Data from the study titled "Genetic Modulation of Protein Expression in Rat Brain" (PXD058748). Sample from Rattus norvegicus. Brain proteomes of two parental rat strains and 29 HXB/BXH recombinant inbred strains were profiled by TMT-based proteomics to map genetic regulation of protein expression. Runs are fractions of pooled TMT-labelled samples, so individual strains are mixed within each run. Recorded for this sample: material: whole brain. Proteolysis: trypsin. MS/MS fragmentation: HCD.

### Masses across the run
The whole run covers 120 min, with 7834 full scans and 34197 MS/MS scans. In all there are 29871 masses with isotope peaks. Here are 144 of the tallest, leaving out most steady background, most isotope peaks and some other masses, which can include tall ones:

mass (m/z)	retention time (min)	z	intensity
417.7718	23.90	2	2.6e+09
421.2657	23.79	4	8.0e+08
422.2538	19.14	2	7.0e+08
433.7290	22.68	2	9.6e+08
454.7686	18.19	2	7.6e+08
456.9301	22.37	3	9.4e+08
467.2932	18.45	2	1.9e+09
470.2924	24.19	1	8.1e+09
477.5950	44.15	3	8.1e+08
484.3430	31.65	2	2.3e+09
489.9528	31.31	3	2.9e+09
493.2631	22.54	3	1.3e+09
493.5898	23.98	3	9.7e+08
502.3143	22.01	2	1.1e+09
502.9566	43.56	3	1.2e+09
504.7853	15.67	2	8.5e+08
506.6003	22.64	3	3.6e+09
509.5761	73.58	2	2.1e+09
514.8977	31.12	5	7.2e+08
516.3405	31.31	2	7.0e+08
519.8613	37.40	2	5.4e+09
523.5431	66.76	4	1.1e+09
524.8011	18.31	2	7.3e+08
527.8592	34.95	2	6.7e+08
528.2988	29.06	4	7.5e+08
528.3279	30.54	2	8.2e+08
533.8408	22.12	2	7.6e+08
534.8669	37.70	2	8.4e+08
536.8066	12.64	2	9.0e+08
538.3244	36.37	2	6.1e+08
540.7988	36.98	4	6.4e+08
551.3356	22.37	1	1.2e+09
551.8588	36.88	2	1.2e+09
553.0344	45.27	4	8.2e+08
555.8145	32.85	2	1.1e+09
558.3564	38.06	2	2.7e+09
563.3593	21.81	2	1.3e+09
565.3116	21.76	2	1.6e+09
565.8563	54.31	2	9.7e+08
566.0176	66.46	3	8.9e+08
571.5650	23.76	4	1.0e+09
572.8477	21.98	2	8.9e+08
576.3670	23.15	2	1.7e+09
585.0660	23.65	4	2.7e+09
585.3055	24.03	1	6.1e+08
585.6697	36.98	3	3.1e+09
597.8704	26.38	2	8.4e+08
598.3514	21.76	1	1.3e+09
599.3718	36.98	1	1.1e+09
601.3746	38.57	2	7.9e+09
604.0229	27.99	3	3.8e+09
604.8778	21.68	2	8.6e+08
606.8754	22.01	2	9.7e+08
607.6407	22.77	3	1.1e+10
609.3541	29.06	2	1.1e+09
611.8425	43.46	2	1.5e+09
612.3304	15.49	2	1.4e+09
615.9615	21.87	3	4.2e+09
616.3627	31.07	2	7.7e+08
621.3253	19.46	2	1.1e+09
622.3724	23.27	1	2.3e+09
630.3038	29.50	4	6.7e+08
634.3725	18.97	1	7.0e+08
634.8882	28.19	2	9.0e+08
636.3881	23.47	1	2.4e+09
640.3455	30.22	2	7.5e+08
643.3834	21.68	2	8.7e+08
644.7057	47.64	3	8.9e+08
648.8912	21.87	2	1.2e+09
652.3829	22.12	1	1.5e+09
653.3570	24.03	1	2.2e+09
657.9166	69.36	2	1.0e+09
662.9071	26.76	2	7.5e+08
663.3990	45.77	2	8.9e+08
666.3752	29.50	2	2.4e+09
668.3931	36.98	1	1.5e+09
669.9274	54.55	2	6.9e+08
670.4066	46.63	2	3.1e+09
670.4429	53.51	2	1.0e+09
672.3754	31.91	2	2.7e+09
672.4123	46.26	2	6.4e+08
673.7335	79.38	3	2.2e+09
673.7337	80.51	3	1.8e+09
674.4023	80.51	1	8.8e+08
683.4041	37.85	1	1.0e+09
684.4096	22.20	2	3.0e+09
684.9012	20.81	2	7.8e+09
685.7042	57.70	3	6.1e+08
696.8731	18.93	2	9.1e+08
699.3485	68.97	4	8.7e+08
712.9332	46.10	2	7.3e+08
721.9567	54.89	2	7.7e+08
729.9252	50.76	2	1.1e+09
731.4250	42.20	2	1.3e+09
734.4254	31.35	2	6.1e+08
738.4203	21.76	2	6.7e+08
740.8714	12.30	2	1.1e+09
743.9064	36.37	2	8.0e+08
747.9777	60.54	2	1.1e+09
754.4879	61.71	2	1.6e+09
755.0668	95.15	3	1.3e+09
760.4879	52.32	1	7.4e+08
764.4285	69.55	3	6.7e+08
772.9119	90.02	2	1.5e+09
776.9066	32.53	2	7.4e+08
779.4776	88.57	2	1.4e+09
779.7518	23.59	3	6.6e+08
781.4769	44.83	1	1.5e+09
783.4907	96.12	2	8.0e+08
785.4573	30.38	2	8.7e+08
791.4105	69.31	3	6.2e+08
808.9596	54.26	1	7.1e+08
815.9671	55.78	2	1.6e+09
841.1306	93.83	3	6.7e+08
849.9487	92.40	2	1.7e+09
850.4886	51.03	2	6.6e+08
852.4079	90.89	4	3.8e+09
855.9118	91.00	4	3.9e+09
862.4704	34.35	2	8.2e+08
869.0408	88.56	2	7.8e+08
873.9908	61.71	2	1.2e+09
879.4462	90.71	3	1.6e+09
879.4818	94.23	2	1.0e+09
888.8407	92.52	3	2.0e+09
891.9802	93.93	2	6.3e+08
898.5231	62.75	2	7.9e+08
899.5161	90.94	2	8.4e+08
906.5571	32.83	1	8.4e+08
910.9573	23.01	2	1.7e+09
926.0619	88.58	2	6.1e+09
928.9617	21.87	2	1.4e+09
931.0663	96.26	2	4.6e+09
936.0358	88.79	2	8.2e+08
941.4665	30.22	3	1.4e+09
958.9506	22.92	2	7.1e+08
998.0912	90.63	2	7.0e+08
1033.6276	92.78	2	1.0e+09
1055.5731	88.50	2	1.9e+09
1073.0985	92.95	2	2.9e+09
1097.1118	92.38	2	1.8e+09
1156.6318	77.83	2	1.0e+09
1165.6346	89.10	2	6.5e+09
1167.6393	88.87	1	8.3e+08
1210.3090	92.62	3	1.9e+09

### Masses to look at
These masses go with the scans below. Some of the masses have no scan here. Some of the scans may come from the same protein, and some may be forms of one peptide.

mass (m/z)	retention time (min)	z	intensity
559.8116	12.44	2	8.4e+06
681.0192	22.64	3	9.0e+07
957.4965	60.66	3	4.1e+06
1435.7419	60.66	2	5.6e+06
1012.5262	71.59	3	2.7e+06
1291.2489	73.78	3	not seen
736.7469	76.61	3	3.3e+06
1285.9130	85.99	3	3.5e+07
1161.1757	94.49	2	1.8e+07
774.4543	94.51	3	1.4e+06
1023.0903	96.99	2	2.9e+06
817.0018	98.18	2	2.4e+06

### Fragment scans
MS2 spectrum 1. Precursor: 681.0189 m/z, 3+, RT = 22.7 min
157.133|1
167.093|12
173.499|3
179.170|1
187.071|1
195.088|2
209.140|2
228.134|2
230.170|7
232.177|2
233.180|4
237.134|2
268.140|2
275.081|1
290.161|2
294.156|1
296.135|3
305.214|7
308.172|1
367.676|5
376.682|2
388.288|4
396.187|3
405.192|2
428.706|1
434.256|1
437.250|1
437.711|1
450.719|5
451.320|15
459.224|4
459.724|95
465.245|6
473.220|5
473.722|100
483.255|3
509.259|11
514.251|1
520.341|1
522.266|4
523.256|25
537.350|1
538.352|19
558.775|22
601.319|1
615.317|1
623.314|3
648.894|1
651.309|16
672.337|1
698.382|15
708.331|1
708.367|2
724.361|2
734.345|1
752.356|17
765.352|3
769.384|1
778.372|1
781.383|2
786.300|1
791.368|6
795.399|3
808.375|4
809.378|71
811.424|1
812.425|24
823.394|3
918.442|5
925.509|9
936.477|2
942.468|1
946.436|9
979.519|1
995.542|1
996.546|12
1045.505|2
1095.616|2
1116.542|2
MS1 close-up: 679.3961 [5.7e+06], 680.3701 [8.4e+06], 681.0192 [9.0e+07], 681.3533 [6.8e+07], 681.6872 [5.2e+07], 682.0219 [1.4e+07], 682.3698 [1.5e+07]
Ions assigned: 473.72 -> b6^2; 809.38 -> b5; 523.26 -> b7^2; 812.43 -> y4; 558.78 -> b8^2; 538.35 -> y2; 752.36 -> b4; 651.31 -> b3; 698.38 -> y3; 451.32 -> y1; 167.09 -> int. GH-28; 996.55 -> y6; 925.51 -> y5; 946.44 -> b6; 305.21 -> cleaved tag; 791.37 -> b5-18; 465.25 -> b1; 918.44 -> a6; 522.27 -> b2; 623.31 -> a3; 795.40 -> y4-17; 296.14 -> int. TGH; 237.13 -> int. HV; 209.14 -> int. HV-28; 1045.51 -> b7; 1095.62 -> y7; 781.38 -> a5; 195.09 -> int. GH; 228.13 -> int. IN; 724.36 -> a4; 1116.54 -> b8; 514.25 -> b7-18^2; 979.52 -> y6-17; 437.25 -> a1; 308.17 -> int. HVA; 520.34 -> y2-18; 294.16 -> int. GHV; 615.32 -> b9^2; 734.35 -> b4-18; 672.34 -> b10^2; 275.08 -> int. NC[Carbamidomethyl]; 187.07 -> int. GE
Interpretation: [TMTpro]-C[Carbamidomethyl]GETGHVAINC[Carbamidomethyl]SK[TMTpro] (0.99)
From: CCHC-type zinc finger nucleic acid binding protein (Cnbp, P62634)

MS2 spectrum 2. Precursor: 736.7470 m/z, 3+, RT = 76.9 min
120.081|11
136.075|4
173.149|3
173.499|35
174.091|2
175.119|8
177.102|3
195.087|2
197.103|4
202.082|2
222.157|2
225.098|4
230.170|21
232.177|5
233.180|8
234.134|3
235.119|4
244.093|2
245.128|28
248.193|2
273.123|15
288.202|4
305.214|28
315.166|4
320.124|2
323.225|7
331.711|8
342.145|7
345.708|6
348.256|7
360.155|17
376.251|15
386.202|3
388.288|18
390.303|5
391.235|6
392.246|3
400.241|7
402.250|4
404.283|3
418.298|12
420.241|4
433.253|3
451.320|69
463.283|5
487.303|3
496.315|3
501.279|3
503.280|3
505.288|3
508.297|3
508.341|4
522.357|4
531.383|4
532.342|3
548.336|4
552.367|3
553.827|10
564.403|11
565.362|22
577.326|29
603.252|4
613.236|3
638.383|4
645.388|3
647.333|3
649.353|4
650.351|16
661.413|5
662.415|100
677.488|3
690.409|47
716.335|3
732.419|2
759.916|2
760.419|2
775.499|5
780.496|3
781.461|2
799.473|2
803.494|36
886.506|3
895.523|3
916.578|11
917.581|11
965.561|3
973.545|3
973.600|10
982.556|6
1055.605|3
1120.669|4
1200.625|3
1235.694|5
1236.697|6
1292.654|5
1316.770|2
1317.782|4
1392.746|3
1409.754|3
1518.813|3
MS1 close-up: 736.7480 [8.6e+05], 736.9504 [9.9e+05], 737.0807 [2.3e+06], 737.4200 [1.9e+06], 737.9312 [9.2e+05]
Ions assigned: 662.42 -> y3; 451.32 -> y1; 690.41 -> b4; 803.49 -> b5; 577.33 -> b3; 305.21 -> cleaved tag; 565.36 -> y2; 376.25 -> b1; 120.08 -> Imm-F; 917.58 -> b6 13C; 916.58 -> b6; 973.60 -> b7; 331.71 -> y3^2; 400.24 -> y4^2; 348.26 -> a1; 1236.70 -> b9 13C; 1292.65 -> y9; 463.28 -> b2; 775.50 -> a5; 1235.69 -> b9; 315.17 -> int. SNL; 1120.67 -> b8; 197.10 -> int. SH-28; 235.12 -> int. HP; 548.34 -> y2-17; 225.10 -> int. SH; 886.51 -> y5; 645.39 -> y3-17; 973.55 -> y6; 1518.81 -> y11; 1409.75 -> b11; 799.47 -> y4; 202.08 -> int. SN; 320.12 -> int. GFD; 760.42 -> y11^2 13C; 781.46 -> y4-18; 759.92 -> y11^2
Interpretation: [TMTpro]-ASNLLLGFDSSHPNK[TMTpro] (0.99)
From: Sortilin-related receptor (Sorl1, P0DSP1)

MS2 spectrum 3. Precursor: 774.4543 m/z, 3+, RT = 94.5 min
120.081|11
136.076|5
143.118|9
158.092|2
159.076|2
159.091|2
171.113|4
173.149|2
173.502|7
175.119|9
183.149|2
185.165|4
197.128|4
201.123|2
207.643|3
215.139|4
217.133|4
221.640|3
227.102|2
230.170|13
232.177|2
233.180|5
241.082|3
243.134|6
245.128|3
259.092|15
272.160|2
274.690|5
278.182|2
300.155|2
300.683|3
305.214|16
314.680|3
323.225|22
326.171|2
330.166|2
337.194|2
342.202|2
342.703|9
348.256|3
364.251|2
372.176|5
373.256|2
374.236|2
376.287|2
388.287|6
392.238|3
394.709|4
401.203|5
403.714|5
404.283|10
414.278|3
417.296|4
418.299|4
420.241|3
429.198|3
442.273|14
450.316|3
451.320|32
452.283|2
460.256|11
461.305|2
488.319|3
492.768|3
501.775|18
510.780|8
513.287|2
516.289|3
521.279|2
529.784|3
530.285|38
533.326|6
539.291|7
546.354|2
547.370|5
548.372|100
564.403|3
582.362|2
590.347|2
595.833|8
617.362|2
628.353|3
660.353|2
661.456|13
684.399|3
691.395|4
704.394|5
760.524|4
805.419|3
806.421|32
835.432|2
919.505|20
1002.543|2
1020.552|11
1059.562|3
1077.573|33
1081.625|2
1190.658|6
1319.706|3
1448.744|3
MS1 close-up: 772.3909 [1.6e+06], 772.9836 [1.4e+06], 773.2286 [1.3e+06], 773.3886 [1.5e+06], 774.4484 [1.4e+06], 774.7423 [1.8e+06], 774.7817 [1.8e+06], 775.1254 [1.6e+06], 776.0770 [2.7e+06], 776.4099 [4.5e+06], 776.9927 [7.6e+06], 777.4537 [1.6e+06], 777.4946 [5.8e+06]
Ions assigned: 548.37 -> y2; 1077.57 -> b8; 806.42 -> b5; 451.32 -> y1; 919.51 -> b6; 305.21 -> cleaved tag; 259.09 -> int. EE; 661.46 -> y3; 1020.55 -> b7; 404.28 -> b1; 143.12 -> int. GI-28; 1190.66 -> b9; 243.13 -> int. IE; 533.33 -> b2; 274.69 -> y2^2; 372.18 -> int. IEE; 401.20 -> int. TGIE; 691.40 -> b4; 760.52 -> y4; 171.11 -> int. GI; 197.13 -> int. IT-18; 215.14 -> int. IT; 1448.74 -> b11; 241.08 -> int. EE-18; 429.20 -> int. GIEE; 1319.71 -> b10; 1059.56 -> b8-18; 272.16 -> int. ITG; 159.08 -> int. GT; 590.35 -> b3; 342.20 -> int. EIV; 330.17 -> int. TDI; 376.29 -> a1; 300.16 -> int. GIE; 1002.54 -> b7-18
Interpretation: [TMTpro]-VEGTDITGIEEIVIPK[TMTpro] (0.99)
From: Small ribosomal subunit protein mS39 (Ptcd3, A0A8I6ANU2)

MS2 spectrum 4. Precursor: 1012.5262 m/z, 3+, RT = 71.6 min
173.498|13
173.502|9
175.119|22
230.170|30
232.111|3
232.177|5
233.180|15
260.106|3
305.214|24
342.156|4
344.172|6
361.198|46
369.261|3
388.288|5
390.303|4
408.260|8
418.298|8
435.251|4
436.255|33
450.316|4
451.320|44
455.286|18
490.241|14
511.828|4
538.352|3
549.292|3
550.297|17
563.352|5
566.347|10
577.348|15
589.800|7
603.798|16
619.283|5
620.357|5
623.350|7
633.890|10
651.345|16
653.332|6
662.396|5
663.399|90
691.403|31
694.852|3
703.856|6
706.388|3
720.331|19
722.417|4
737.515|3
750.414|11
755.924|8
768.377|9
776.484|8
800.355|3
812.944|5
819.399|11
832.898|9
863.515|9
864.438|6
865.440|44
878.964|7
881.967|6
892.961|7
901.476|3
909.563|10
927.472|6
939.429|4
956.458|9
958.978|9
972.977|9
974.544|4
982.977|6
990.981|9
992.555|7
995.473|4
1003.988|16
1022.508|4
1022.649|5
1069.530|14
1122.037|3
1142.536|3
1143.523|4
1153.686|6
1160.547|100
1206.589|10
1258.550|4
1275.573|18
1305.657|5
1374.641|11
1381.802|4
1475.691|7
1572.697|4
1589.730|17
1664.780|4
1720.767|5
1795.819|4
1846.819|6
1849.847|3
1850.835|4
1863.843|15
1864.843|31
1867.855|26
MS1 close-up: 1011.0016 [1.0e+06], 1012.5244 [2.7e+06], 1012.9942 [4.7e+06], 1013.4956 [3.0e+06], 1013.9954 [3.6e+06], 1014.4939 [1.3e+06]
Ions assigned: 663.40 -> y3; 451.32 -> y1; 691.40 -> b7^2; 305.21 -> cleaved tag; 455.29 -> b3^2; 577.35 -> b5^2; 566.35 -> y2; 909.56 -> b3; 633.89 -> b6^2; 863.52 -> y5; 972.98 -> b11^2; 776.48 -> y4; 755.92 -> b8^2; 892.96 -> b10^2; 992.56 -> y6; 1153.69 -> b5; 812.94 -> b9^2; 1022.65 -> b4; 511.83 -> b4^2; 974.54 -> y6-18; 1022.51 -> b12^2; 1381.80 -> b7; 737.52 -> b1; 369.26 -> b1^2; 1122.04 -> b14-17^2
Interpretation: [TMTpro]-K[TMTpro]GDIMLDENC[Carbamidomethyl]C[Carbamidomethyl]VESLPDK[TMTpro] (0.99)
From: Switch-associated protein 70 (Swap70, A6I811)

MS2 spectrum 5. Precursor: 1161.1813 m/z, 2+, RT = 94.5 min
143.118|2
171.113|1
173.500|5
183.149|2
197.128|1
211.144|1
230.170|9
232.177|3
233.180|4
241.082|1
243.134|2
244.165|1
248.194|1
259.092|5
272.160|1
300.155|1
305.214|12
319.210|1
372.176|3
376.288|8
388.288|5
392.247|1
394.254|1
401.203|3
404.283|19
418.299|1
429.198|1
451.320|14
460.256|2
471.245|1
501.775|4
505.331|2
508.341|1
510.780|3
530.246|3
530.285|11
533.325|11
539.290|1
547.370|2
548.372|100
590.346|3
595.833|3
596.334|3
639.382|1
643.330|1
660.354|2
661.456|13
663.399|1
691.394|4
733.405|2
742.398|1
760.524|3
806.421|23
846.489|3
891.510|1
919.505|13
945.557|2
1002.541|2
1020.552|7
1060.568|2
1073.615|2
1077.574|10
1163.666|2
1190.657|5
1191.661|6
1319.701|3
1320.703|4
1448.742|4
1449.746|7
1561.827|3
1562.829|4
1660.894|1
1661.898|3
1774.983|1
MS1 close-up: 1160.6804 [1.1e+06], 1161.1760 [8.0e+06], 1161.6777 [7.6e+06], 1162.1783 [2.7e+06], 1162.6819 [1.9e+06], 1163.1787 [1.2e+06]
Same neutral mass as scan 3, in a different charge state and at about the same time. Recurring here: that scan's b8, b9, b10, b11, y1, y2, y3 and y4.
Ions assigned: 548.37 -> y2; 806.42 -> b5; 404.28 -> b1; 451.32 -> y1; 661.46 -> y3; 919.51 -> b6; 305.21 -> cleaved tag; 533.33 -> b2; 1077.57 -> b8; 376.29 -> a1; 1020.55 -> b7; 1449.75 -> b11 13C; 1191.66 -> b9 13C; 1190.66 -> b9; 259.09 -> int. EE; 1562.83 -> b12 13C; 691.39 -> b4; 1448.74 -> b11; 1320.70 -> b10 13C; 372.18 -> int. IEE; 1319.70 -> b10; 590.35 -> b3; 401.20 -> int. TGIE; 760.52 -> y4; 1561.83 -> b12; 143.12 -> int. GI-28; 243.13 -> int. IE; 1002.54 -> b7-18; 505.33 -> a2; 183.15 -> int. IP-28; 171.11 -> int. GI; 429.20 -> int. GIEE; 241.08 -> int. EE-18; 891.51 -> a6; 1660.89 -> b13; 211.14 -> int. IP; 300.16 -> int. GIE; 663.40 -> a4; 272.16 -> int. ITG; 471.25 -> int. EEIV
Interpretation: [TMTpro]-VEGTDITGIEEIVIPK[TMTpro] (0.99)
From: Small ribosomal subunit protein mS39 (Ptcd3, A0A8I6ANU2)

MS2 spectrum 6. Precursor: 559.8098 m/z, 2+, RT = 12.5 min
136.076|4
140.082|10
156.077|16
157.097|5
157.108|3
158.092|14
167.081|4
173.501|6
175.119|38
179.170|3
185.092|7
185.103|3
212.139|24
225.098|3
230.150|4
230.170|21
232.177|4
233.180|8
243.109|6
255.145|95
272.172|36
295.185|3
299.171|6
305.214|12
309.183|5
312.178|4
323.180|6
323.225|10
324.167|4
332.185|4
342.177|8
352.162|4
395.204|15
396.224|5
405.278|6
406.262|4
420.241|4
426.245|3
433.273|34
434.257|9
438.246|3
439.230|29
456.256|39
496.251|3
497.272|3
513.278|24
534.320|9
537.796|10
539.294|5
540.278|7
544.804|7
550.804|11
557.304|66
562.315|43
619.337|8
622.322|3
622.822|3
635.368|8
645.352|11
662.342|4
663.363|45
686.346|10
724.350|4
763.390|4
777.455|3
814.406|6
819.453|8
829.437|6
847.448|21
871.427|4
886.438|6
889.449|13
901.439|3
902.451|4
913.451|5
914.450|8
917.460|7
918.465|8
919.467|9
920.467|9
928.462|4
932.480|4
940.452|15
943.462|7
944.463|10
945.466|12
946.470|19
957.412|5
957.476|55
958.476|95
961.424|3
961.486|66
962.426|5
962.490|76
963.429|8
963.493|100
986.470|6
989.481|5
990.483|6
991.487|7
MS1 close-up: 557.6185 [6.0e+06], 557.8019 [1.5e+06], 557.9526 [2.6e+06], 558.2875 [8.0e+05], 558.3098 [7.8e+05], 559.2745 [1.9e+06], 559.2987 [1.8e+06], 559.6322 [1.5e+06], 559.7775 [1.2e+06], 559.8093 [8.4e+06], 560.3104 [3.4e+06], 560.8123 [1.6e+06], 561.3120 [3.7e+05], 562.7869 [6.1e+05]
Ions assigned: 255.15 -> y2-17; 557.30 -> y5; 663.36 -> b3; 562.32 -> b2; 456.26 -> y4; 175.12 -> y1; 272.17 -> y2; 433.27 -> b1; 439.23 -> y4-17; 847.45 -> b5; 158.09 -> y1-17; 305.21 -> cleaved tag; 645.35 -> b3-18; 550.80 -> p-18^2; 686.35 -> y6; 534.32 -> a2; 342.18 -> y3-17; 819.45 -> a5; 635.37 -> a3; 540.28 -> y5-17; 405.28 -> a1; 829.44 -> b5-18; 539.29 -> y5-18; 438.25 -> y4-18; 157.11 -> y1-18
Interpretation: [TMTpro]-QETPSPR (0.99)
From: Similar to RalBP1 associated Eps domain containing protein 2 (RalBP1-interacting protein 2) (Predicted) (Reps2, A6K2P2)

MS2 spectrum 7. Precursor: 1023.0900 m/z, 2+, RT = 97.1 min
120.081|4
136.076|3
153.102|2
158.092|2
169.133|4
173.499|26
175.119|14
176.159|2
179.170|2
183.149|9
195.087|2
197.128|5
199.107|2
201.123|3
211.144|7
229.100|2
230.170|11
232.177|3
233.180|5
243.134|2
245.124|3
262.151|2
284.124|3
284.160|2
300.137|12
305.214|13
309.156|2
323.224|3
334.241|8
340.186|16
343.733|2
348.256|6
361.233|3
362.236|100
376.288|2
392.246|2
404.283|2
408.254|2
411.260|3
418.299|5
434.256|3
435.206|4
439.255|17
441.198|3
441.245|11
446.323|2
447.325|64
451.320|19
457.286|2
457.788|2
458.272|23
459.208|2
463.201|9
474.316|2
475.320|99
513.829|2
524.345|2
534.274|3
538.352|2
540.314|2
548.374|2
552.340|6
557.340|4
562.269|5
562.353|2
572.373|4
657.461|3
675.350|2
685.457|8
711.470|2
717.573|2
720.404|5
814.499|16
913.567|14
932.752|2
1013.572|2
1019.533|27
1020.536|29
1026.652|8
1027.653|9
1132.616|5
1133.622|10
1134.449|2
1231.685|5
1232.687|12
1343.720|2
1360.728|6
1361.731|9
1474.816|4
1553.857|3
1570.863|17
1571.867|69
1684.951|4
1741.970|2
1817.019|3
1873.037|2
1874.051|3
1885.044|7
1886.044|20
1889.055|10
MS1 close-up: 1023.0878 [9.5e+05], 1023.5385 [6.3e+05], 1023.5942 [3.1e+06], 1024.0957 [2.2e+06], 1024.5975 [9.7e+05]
Ions assigned: 362.24 -> b1; 475.32 -> b2; 447.33 -> a2; 1020.54 -> y9 13C; 1019.53 -> y9; 458.27 -> y4; 1570.86 -> y14; 439.26 -> int. PIEV; 340.19 -> int. PIE; 814.50 -> b5; 175.12 -> y1; 913.57 -> b6; 305.21 -> cleaved tag; 300.14 -> int. PMA; 441.25 -> y4-17; 183.15 -> int. IP-28; 1361.73 -> y12 13C; 1027.65 -> b7 13C; 463.20 -> int. PMAY; 1026.65 -> b7; 685.46 -> b4; 334.24 -> a1; 211.14 -> int. IP; 552.34 -> int. PIEVI; 1360.73 -> y12; 1231.69 -> y11; 197.13 -> int. VP; 1132.62 -> y10; 562.27 -> int. PMAYV; 720.40 -> y6; 169.13 -> int. VP-28; 1684.95 -> b13; 572.37 -> b3; 557.34 -> y5; 245.12 -> y2-17; 136.08 -> Imm-Y; 657.46 -> a4; 158.09 -> y1-17; 229.10 -> int. PM; 284.16 -> int. PVS; 243.13 -> int. IE; 262.15 -> y2; 540.31 -> y5-17
Interpretation: [TMTpro]-GIPIEVIPMAYVPVSR (0.99)
From: Ribose-5-phosphate isomerase (Rpia, D4A7L6)

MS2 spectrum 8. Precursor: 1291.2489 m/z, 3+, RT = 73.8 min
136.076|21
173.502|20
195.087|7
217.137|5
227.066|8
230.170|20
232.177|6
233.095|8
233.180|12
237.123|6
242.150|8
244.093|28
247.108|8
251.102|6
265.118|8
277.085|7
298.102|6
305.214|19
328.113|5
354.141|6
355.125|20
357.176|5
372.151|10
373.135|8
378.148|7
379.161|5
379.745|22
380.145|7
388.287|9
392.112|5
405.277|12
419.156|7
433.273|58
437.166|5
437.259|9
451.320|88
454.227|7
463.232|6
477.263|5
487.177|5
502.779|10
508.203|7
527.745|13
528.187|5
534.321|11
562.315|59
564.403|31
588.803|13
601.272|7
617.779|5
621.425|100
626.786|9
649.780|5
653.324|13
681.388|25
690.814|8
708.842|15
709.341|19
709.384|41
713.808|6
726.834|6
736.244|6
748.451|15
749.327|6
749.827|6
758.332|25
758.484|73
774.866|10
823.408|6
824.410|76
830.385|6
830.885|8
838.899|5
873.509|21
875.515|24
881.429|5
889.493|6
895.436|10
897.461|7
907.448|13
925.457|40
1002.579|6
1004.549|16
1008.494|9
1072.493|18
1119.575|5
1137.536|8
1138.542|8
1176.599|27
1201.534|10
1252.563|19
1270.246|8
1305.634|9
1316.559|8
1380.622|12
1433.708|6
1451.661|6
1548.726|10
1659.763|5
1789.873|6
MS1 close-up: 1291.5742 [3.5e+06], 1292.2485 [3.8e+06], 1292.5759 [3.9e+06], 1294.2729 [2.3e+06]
Ions assigned: 621.43 -> y3; 451.32 -> y1; 824.41 -> b4; 758.48 -> y4; 562.32 -> b2; 433.27 -> b1; 709.38 -> b3; 925.46 -> b5; 564.40 -> y2; 244.09 -> int. DQ; 1176.60 -> y8; 681.39 -> a3; 379.75 -> y4^2; 873.51 -> y5; 136.08 -> Imm-Y; 355.13 -> int. EDQ-18; 305.21 -> cleaved tag; 1252.56 -> b8-64; 709.34 -> y10-17^2 13C; 1072.49 -> b6; 1004.55 -> y6; 708.84 -> y10-17^2; 588.80 -> y8^2; 653.32 -> y9^2; 907.45 -> b5-18; 1380.62 -> b9-64; 405.28 -> a1; 534.32 -> a2; 372.15 -> int. QDQ; 1548.73 -> y11; 895.44 -> y13^2; 502.78 -> y6^2; 1201.53 -> b7; 774.87 -> y11^2; 1008.49 -> b6-64; 1305.63 -> y9; 437.26 -> y5^2; 1138.54 -> b7-64 13C; 373.14 -> int. EDQ; 233.10 -> int. TM; 1316.56 -> b8; 830.89 -> y12-17^2 13C; 242.15 -> int. LQ; 265.12 -> int. YT; 247.11 -> int. YT-18; 1137.54 -> b7-64; 897.46 -> a5; 195.09 -> int. HG; 277.09 -> int. M[Oxidation]E; 380.15 -> int. DYT; 237.12 -> int. YT-28; 1451.66 -> b10-64; 1433.71 -> y10; 1789.87 -> y13; 830.39 -> y12-17^2; 838.90 -> y12^2; 1659.76 -> y12-17; 1119.58 -> y7; 437.17 -> int. GDYT; 357.18 -> int. LQD; 392.11 -> int. M[Oxidation]ED
Interpretation: [TMTpro]-QEFDTM[Oxidation]EDQAGDYTMLQDQEGDMDHGLK[TMTpro] (0.99)
From: Microtubule-associated protein tau (Mapt, P19332)

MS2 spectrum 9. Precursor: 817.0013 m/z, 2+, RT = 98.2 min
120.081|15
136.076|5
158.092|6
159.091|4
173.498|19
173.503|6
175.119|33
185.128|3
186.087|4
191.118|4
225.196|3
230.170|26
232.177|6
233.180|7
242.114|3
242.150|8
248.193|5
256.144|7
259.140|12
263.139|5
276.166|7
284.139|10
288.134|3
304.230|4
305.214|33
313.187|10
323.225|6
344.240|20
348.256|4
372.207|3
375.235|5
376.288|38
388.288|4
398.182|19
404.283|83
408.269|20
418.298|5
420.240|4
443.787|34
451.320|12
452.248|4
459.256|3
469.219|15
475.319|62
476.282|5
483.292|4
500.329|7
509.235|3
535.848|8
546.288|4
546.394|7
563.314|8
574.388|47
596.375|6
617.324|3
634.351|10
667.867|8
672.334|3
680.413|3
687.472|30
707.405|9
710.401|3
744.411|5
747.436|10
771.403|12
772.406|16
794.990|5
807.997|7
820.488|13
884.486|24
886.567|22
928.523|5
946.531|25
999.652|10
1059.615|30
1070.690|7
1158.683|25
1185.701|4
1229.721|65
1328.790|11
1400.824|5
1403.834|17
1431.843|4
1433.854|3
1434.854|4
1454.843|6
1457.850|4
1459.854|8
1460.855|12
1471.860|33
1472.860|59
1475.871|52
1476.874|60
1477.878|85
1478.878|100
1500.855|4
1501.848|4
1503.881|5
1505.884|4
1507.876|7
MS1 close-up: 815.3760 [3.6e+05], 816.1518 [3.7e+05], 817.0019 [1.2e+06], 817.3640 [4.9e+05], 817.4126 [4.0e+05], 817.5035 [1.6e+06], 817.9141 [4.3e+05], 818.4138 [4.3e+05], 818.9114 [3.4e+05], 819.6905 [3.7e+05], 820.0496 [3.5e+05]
Ions assigned: 404.28 -> b1; 1229.72 -> y12; 475.32 -> b2; 574.39 -> b3; 376.29 -> a1; 175.12 -> y1; 305.21 -> cleaved tag; 687.47 -> b4; 1059.62 -> y10; 1158.68 -> y11; 946.53 -> y9; 886.57 -> b6; 259.14 -> y2-17; 999.65 -> b7; 634.35 -> y6; 747.44 -> y7; 313.19 -> int. LQA; 563.31 -> y5; 1070.69 -> b8; 546.39 -> a3; 808.00 -> p-18^2; 276.17 -> y2; 158.09 -> y1-17; 476.28 -> y4; 928.52 -> y9-18; 375.24 -> y3; 546.29 -> y5-17; 459.26 -> y4-17; 617.32 -> y6-17
Interpretation: [TMTpro]-VAVLQALASTVTR (0.99)
From: Small ribosomal subunit protein mS39 (Ptcd3, A0A8I6ANU2)

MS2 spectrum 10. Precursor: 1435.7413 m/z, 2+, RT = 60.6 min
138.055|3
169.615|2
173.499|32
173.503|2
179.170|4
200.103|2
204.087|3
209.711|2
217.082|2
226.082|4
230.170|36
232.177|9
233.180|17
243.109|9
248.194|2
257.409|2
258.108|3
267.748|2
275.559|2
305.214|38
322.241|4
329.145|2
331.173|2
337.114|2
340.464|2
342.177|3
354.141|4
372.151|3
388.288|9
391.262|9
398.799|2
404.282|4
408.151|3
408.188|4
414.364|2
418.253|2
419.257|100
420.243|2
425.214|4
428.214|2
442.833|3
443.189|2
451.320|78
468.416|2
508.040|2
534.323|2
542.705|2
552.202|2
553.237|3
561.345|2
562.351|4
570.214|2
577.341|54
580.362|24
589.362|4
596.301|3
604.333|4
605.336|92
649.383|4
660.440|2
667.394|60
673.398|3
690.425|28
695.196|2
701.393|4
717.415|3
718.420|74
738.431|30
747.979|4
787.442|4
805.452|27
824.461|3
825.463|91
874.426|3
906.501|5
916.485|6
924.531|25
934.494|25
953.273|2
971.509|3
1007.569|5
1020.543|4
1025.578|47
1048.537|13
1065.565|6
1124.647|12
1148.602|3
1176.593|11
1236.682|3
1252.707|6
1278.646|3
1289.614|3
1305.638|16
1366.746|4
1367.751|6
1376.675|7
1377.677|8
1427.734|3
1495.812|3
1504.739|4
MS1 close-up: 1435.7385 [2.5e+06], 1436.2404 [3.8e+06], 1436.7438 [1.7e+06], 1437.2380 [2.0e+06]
Ions assigned: 419.26 -> b1; 605.34 -> b2; 825.46 -> y5; 451.32 -> y1; 718.42 -> b3; 667.39 -> y3; 577.34 -> a2; 1025.58 -> y7; 305.21 -> cleaved tag; 738.43 -> y4; 690.43 -> a3; 805.45 -> b4; 924.53 -> y6; 934.49 -> b5; 580.36 -> y2; 1305.64 -> b8; 1048.54 -> b6; 1124.65 -> y8; 1176.59 -> b7; 391.26 -> a1; 243.11 -> int. NQ; 1377.68 -> b9 13C; 1376.68 -> b9; 1252.71 -> y9; 916.49 -> b5-18; 1367.75 -> y10 13C; 906.50 -> a5; 1007.57 -> y7-18; 562.35 -> y2-18; 701.39 -> b3-17; 787.44 -> b4-18; 1366.75 -> y10; 354.14 -> int. ENQ-18; 1504.74 -> b10; 649.38 -> y3-18; 1020.54 -> a6; 372.15 -> int. ENQ; 1148.60 -> a7; 342.18 -> int. NQV; 258.11 -> int. QE; 443.19 -> int. NQEA; 329.15 -> int. QEA; 200.10 -> int. AQ; 217.08 -> int. SE
Interpretation: [TMTpro]-NWISENQEAQNQVTVSASEK[TMTpro] (0.99)
From: PEX5-related protein (Pex5l, Q925N3)

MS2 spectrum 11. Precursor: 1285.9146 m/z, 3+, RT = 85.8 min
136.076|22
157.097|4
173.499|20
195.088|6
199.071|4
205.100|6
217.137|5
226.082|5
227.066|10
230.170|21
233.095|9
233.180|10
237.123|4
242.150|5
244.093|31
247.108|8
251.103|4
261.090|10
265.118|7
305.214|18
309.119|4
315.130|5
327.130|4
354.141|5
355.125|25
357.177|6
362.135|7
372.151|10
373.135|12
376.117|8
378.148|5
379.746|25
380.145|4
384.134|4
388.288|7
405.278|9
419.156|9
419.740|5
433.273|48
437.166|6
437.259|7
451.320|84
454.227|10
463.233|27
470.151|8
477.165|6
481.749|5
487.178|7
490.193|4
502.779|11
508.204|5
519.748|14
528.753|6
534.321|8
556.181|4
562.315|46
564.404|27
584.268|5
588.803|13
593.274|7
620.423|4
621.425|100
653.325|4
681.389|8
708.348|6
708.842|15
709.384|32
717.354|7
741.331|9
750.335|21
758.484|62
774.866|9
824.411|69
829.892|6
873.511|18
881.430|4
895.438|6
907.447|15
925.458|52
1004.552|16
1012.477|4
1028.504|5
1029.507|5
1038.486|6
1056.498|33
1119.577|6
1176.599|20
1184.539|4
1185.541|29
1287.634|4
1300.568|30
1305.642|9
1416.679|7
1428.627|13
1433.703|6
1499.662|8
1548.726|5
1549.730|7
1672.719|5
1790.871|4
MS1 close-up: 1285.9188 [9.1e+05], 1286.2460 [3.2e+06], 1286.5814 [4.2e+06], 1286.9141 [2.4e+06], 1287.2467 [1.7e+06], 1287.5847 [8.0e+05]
Against scan 8, this peptide measures about 16.00 Da lighter. The peaks in common include that scan's y8, y8^2, y9, y9^2, y10, y11, y11^2 and y13^2. Shifted by that mass: that scan's b6 to 1056.50, b7 to 1185.54, b8 to 1300.57.
Ions assigned: 621.43 -> y3; 451.32 -> y1; 824.41 -> b4; 758.48 -> y4; 925.46 -> b5; 433.27 -> b1; 562.32 -> b2; 1056.50 -> b6; 709.38 -> b3; 244.09 -> int. DQ; 1300.57 -> b8; 1185.54 -> b7; 564.40 -> y2; 355.13 -> int. EDQ-18; 379.75 -> y4^2; 136.08 -> Imm-Y; 1176.60 -> y8; 305.21 -> cleaved tag; 873.51 -> y5; 1004.55 -> y6; 708.84 -> y10-17^2; 907.45 -> b5-18; 588.80 -> y8^2; 1428.63 -> b9; 373.14 -> int. EDQ; 502.78 -> y6^2; 261.09 -> int. ME; 372.15 -> int. QDQ; 233.10 -> int. TM; 1305.64 -> y9; 774.87 -> y11^2; 405.28 -> a1; 681.39 -> a3; 534.32 -> a2; 376.12 -> int. MED; 1499.66 -> b10; 247.11 -> int. YT-18; 437.26 -> y5^2; 717.35 -> y10^2; 1416.68 -> y10-17; 362.14 -> int. TME; 265.12 -> int. YT; 1549.73 -> y11 13C; 1038.49 -> b6-18; 205.10 -> int. TM-28; 437.17 -> int. GDYT; 477.17 -> int. DTME; 195.09 -> int. HG; 1119.58 -> y7; 708.35 -> y10-18^2; 895.44 -> y13^2; 1433.70 -> y10; 829.89 -> y12-18^2; 357.18 -> int. LQD; 315.13 -> int. DQA; 1029.51 -> a6 13C; 1548.73 -> y11; 1028.50 -> a6; 242.15 -> int. LQ; 653.33 -> y9^2; 384.13 -> int. MDH; 380.15 -> int. DYT; 1287.63 -> y9-18; 237.12 -> int. YT-28
Interpretation: [TMTpro]-QEFDTMEDQAGDYTMLQDQEGDMDHGLK[TMTpro] (0.99)
From: Microtubule-associated protein tau (Mapt, P19332)

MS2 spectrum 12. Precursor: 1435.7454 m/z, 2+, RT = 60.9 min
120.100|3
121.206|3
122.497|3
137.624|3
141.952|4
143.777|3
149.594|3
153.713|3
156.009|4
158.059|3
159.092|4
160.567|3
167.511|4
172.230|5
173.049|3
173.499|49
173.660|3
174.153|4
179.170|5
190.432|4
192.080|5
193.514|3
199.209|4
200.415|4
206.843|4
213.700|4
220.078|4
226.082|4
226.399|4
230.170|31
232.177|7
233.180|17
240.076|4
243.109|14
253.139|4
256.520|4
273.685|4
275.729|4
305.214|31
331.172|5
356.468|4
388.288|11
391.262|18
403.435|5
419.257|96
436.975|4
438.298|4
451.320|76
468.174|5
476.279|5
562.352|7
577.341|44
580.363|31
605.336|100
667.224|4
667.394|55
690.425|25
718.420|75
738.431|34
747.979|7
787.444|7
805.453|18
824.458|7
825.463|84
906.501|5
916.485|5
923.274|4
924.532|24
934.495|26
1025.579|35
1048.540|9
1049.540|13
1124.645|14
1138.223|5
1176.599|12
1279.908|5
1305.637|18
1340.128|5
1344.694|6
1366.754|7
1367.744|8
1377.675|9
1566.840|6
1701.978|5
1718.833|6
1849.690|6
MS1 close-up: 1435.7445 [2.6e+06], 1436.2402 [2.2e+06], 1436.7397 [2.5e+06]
Same precursor as scan 10 and at about the same time. Recurring here: that scan's y2, y3, y4, y5, y6, y7, y8 and y10.
Ions assigned: 605.34 -> b2; 419.26 -> b1; 825.46 -> y5; 451.32 -> y1; 718.42 -> b3; 667.39 -> y3; 577.34 -> a2; 1025.58 -> y7; 738.43 -> y4; 580.36 -> y2; 305.21 -> cleaved tag; 934.50 -> b5; 690.43 -> a3; 924.53 -> y6; 805.45 -> b4; 391.26 -> a1; 1305.64 -> b8; 1124.65 -> y8; 243.11 -> int. NQ; 1176.60 -> b7; 1048.54 -> b6; 787.44 -> b4-18; 562.35 -> y2-18; 1366.75 -> y10; 906.50 -> a5; 916.49 -> b5-18; 159.09 -> Imm-W
Interpretation: [TMTpro]-NWISENQEAQNQVTVSASEK[TMTpro] (0.99)
From: PEX5-related protein (Pex5l, Q925N3)

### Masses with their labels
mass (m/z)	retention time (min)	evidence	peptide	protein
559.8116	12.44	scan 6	[TMTpro]-QETPSPR	Reps2
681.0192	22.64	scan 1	[TMTpro]-C[Carbamidomethyl]GETGHVAINC[Carbamidomethyl]SK[TMTpro]	Cnbp
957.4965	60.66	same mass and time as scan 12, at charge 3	[TMTpro]-NWISENQEAQNQVTVSASEK[TMTpro]	Pex5l
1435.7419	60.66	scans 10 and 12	[TMTpro]-NWISENQEAQNQVTVSASEK[TMTpro]	Pex5l
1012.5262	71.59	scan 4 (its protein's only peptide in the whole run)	[TMTpro]-K[TMTpro]GDIMLDENC[Carbamidomethyl]C[Carbamidomethyl]VESLPDK[TMTpro]	Swap70 (rests on one peptide)
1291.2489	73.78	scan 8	[TMTpro]-QEFDTM[Oxidation]EDQAGDYTMLQDQEGDMDHGLK[TMTpro]	Mapt
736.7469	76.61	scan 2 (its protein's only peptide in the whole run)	[TMTpro]-ASNLLLGFDSSHPNK[TMTpro]	Sorl1 (rests on one peptide)
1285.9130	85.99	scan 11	[TMTpro]-QEFDTMEDQAGDYTMLQDQEGDMDHGLK[TMTpro]	Mapt
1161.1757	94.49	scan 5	[TMTpro]-VEGTDITGIEEIVIPK[TMTpro]	Ptcd3
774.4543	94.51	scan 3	[TMTpro]-VEGTDITGIEEIVIPK[TMTpro]	Ptcd3
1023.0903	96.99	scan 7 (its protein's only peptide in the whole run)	[TMTpro]-GIPIEVIPMAYVPVSR	Rpia (rests on one peptide)
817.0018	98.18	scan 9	[TMTpro]-VAVLQALASTVTR	Ptcd3

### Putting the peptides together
- Scans 3, 5 and 9: 2 peptides of Small ribosomal subunit protein mS39 (Ptcd3, A0A8I6ANU2). These scans cover residues 71-86 and 93-105 of its 747 residues.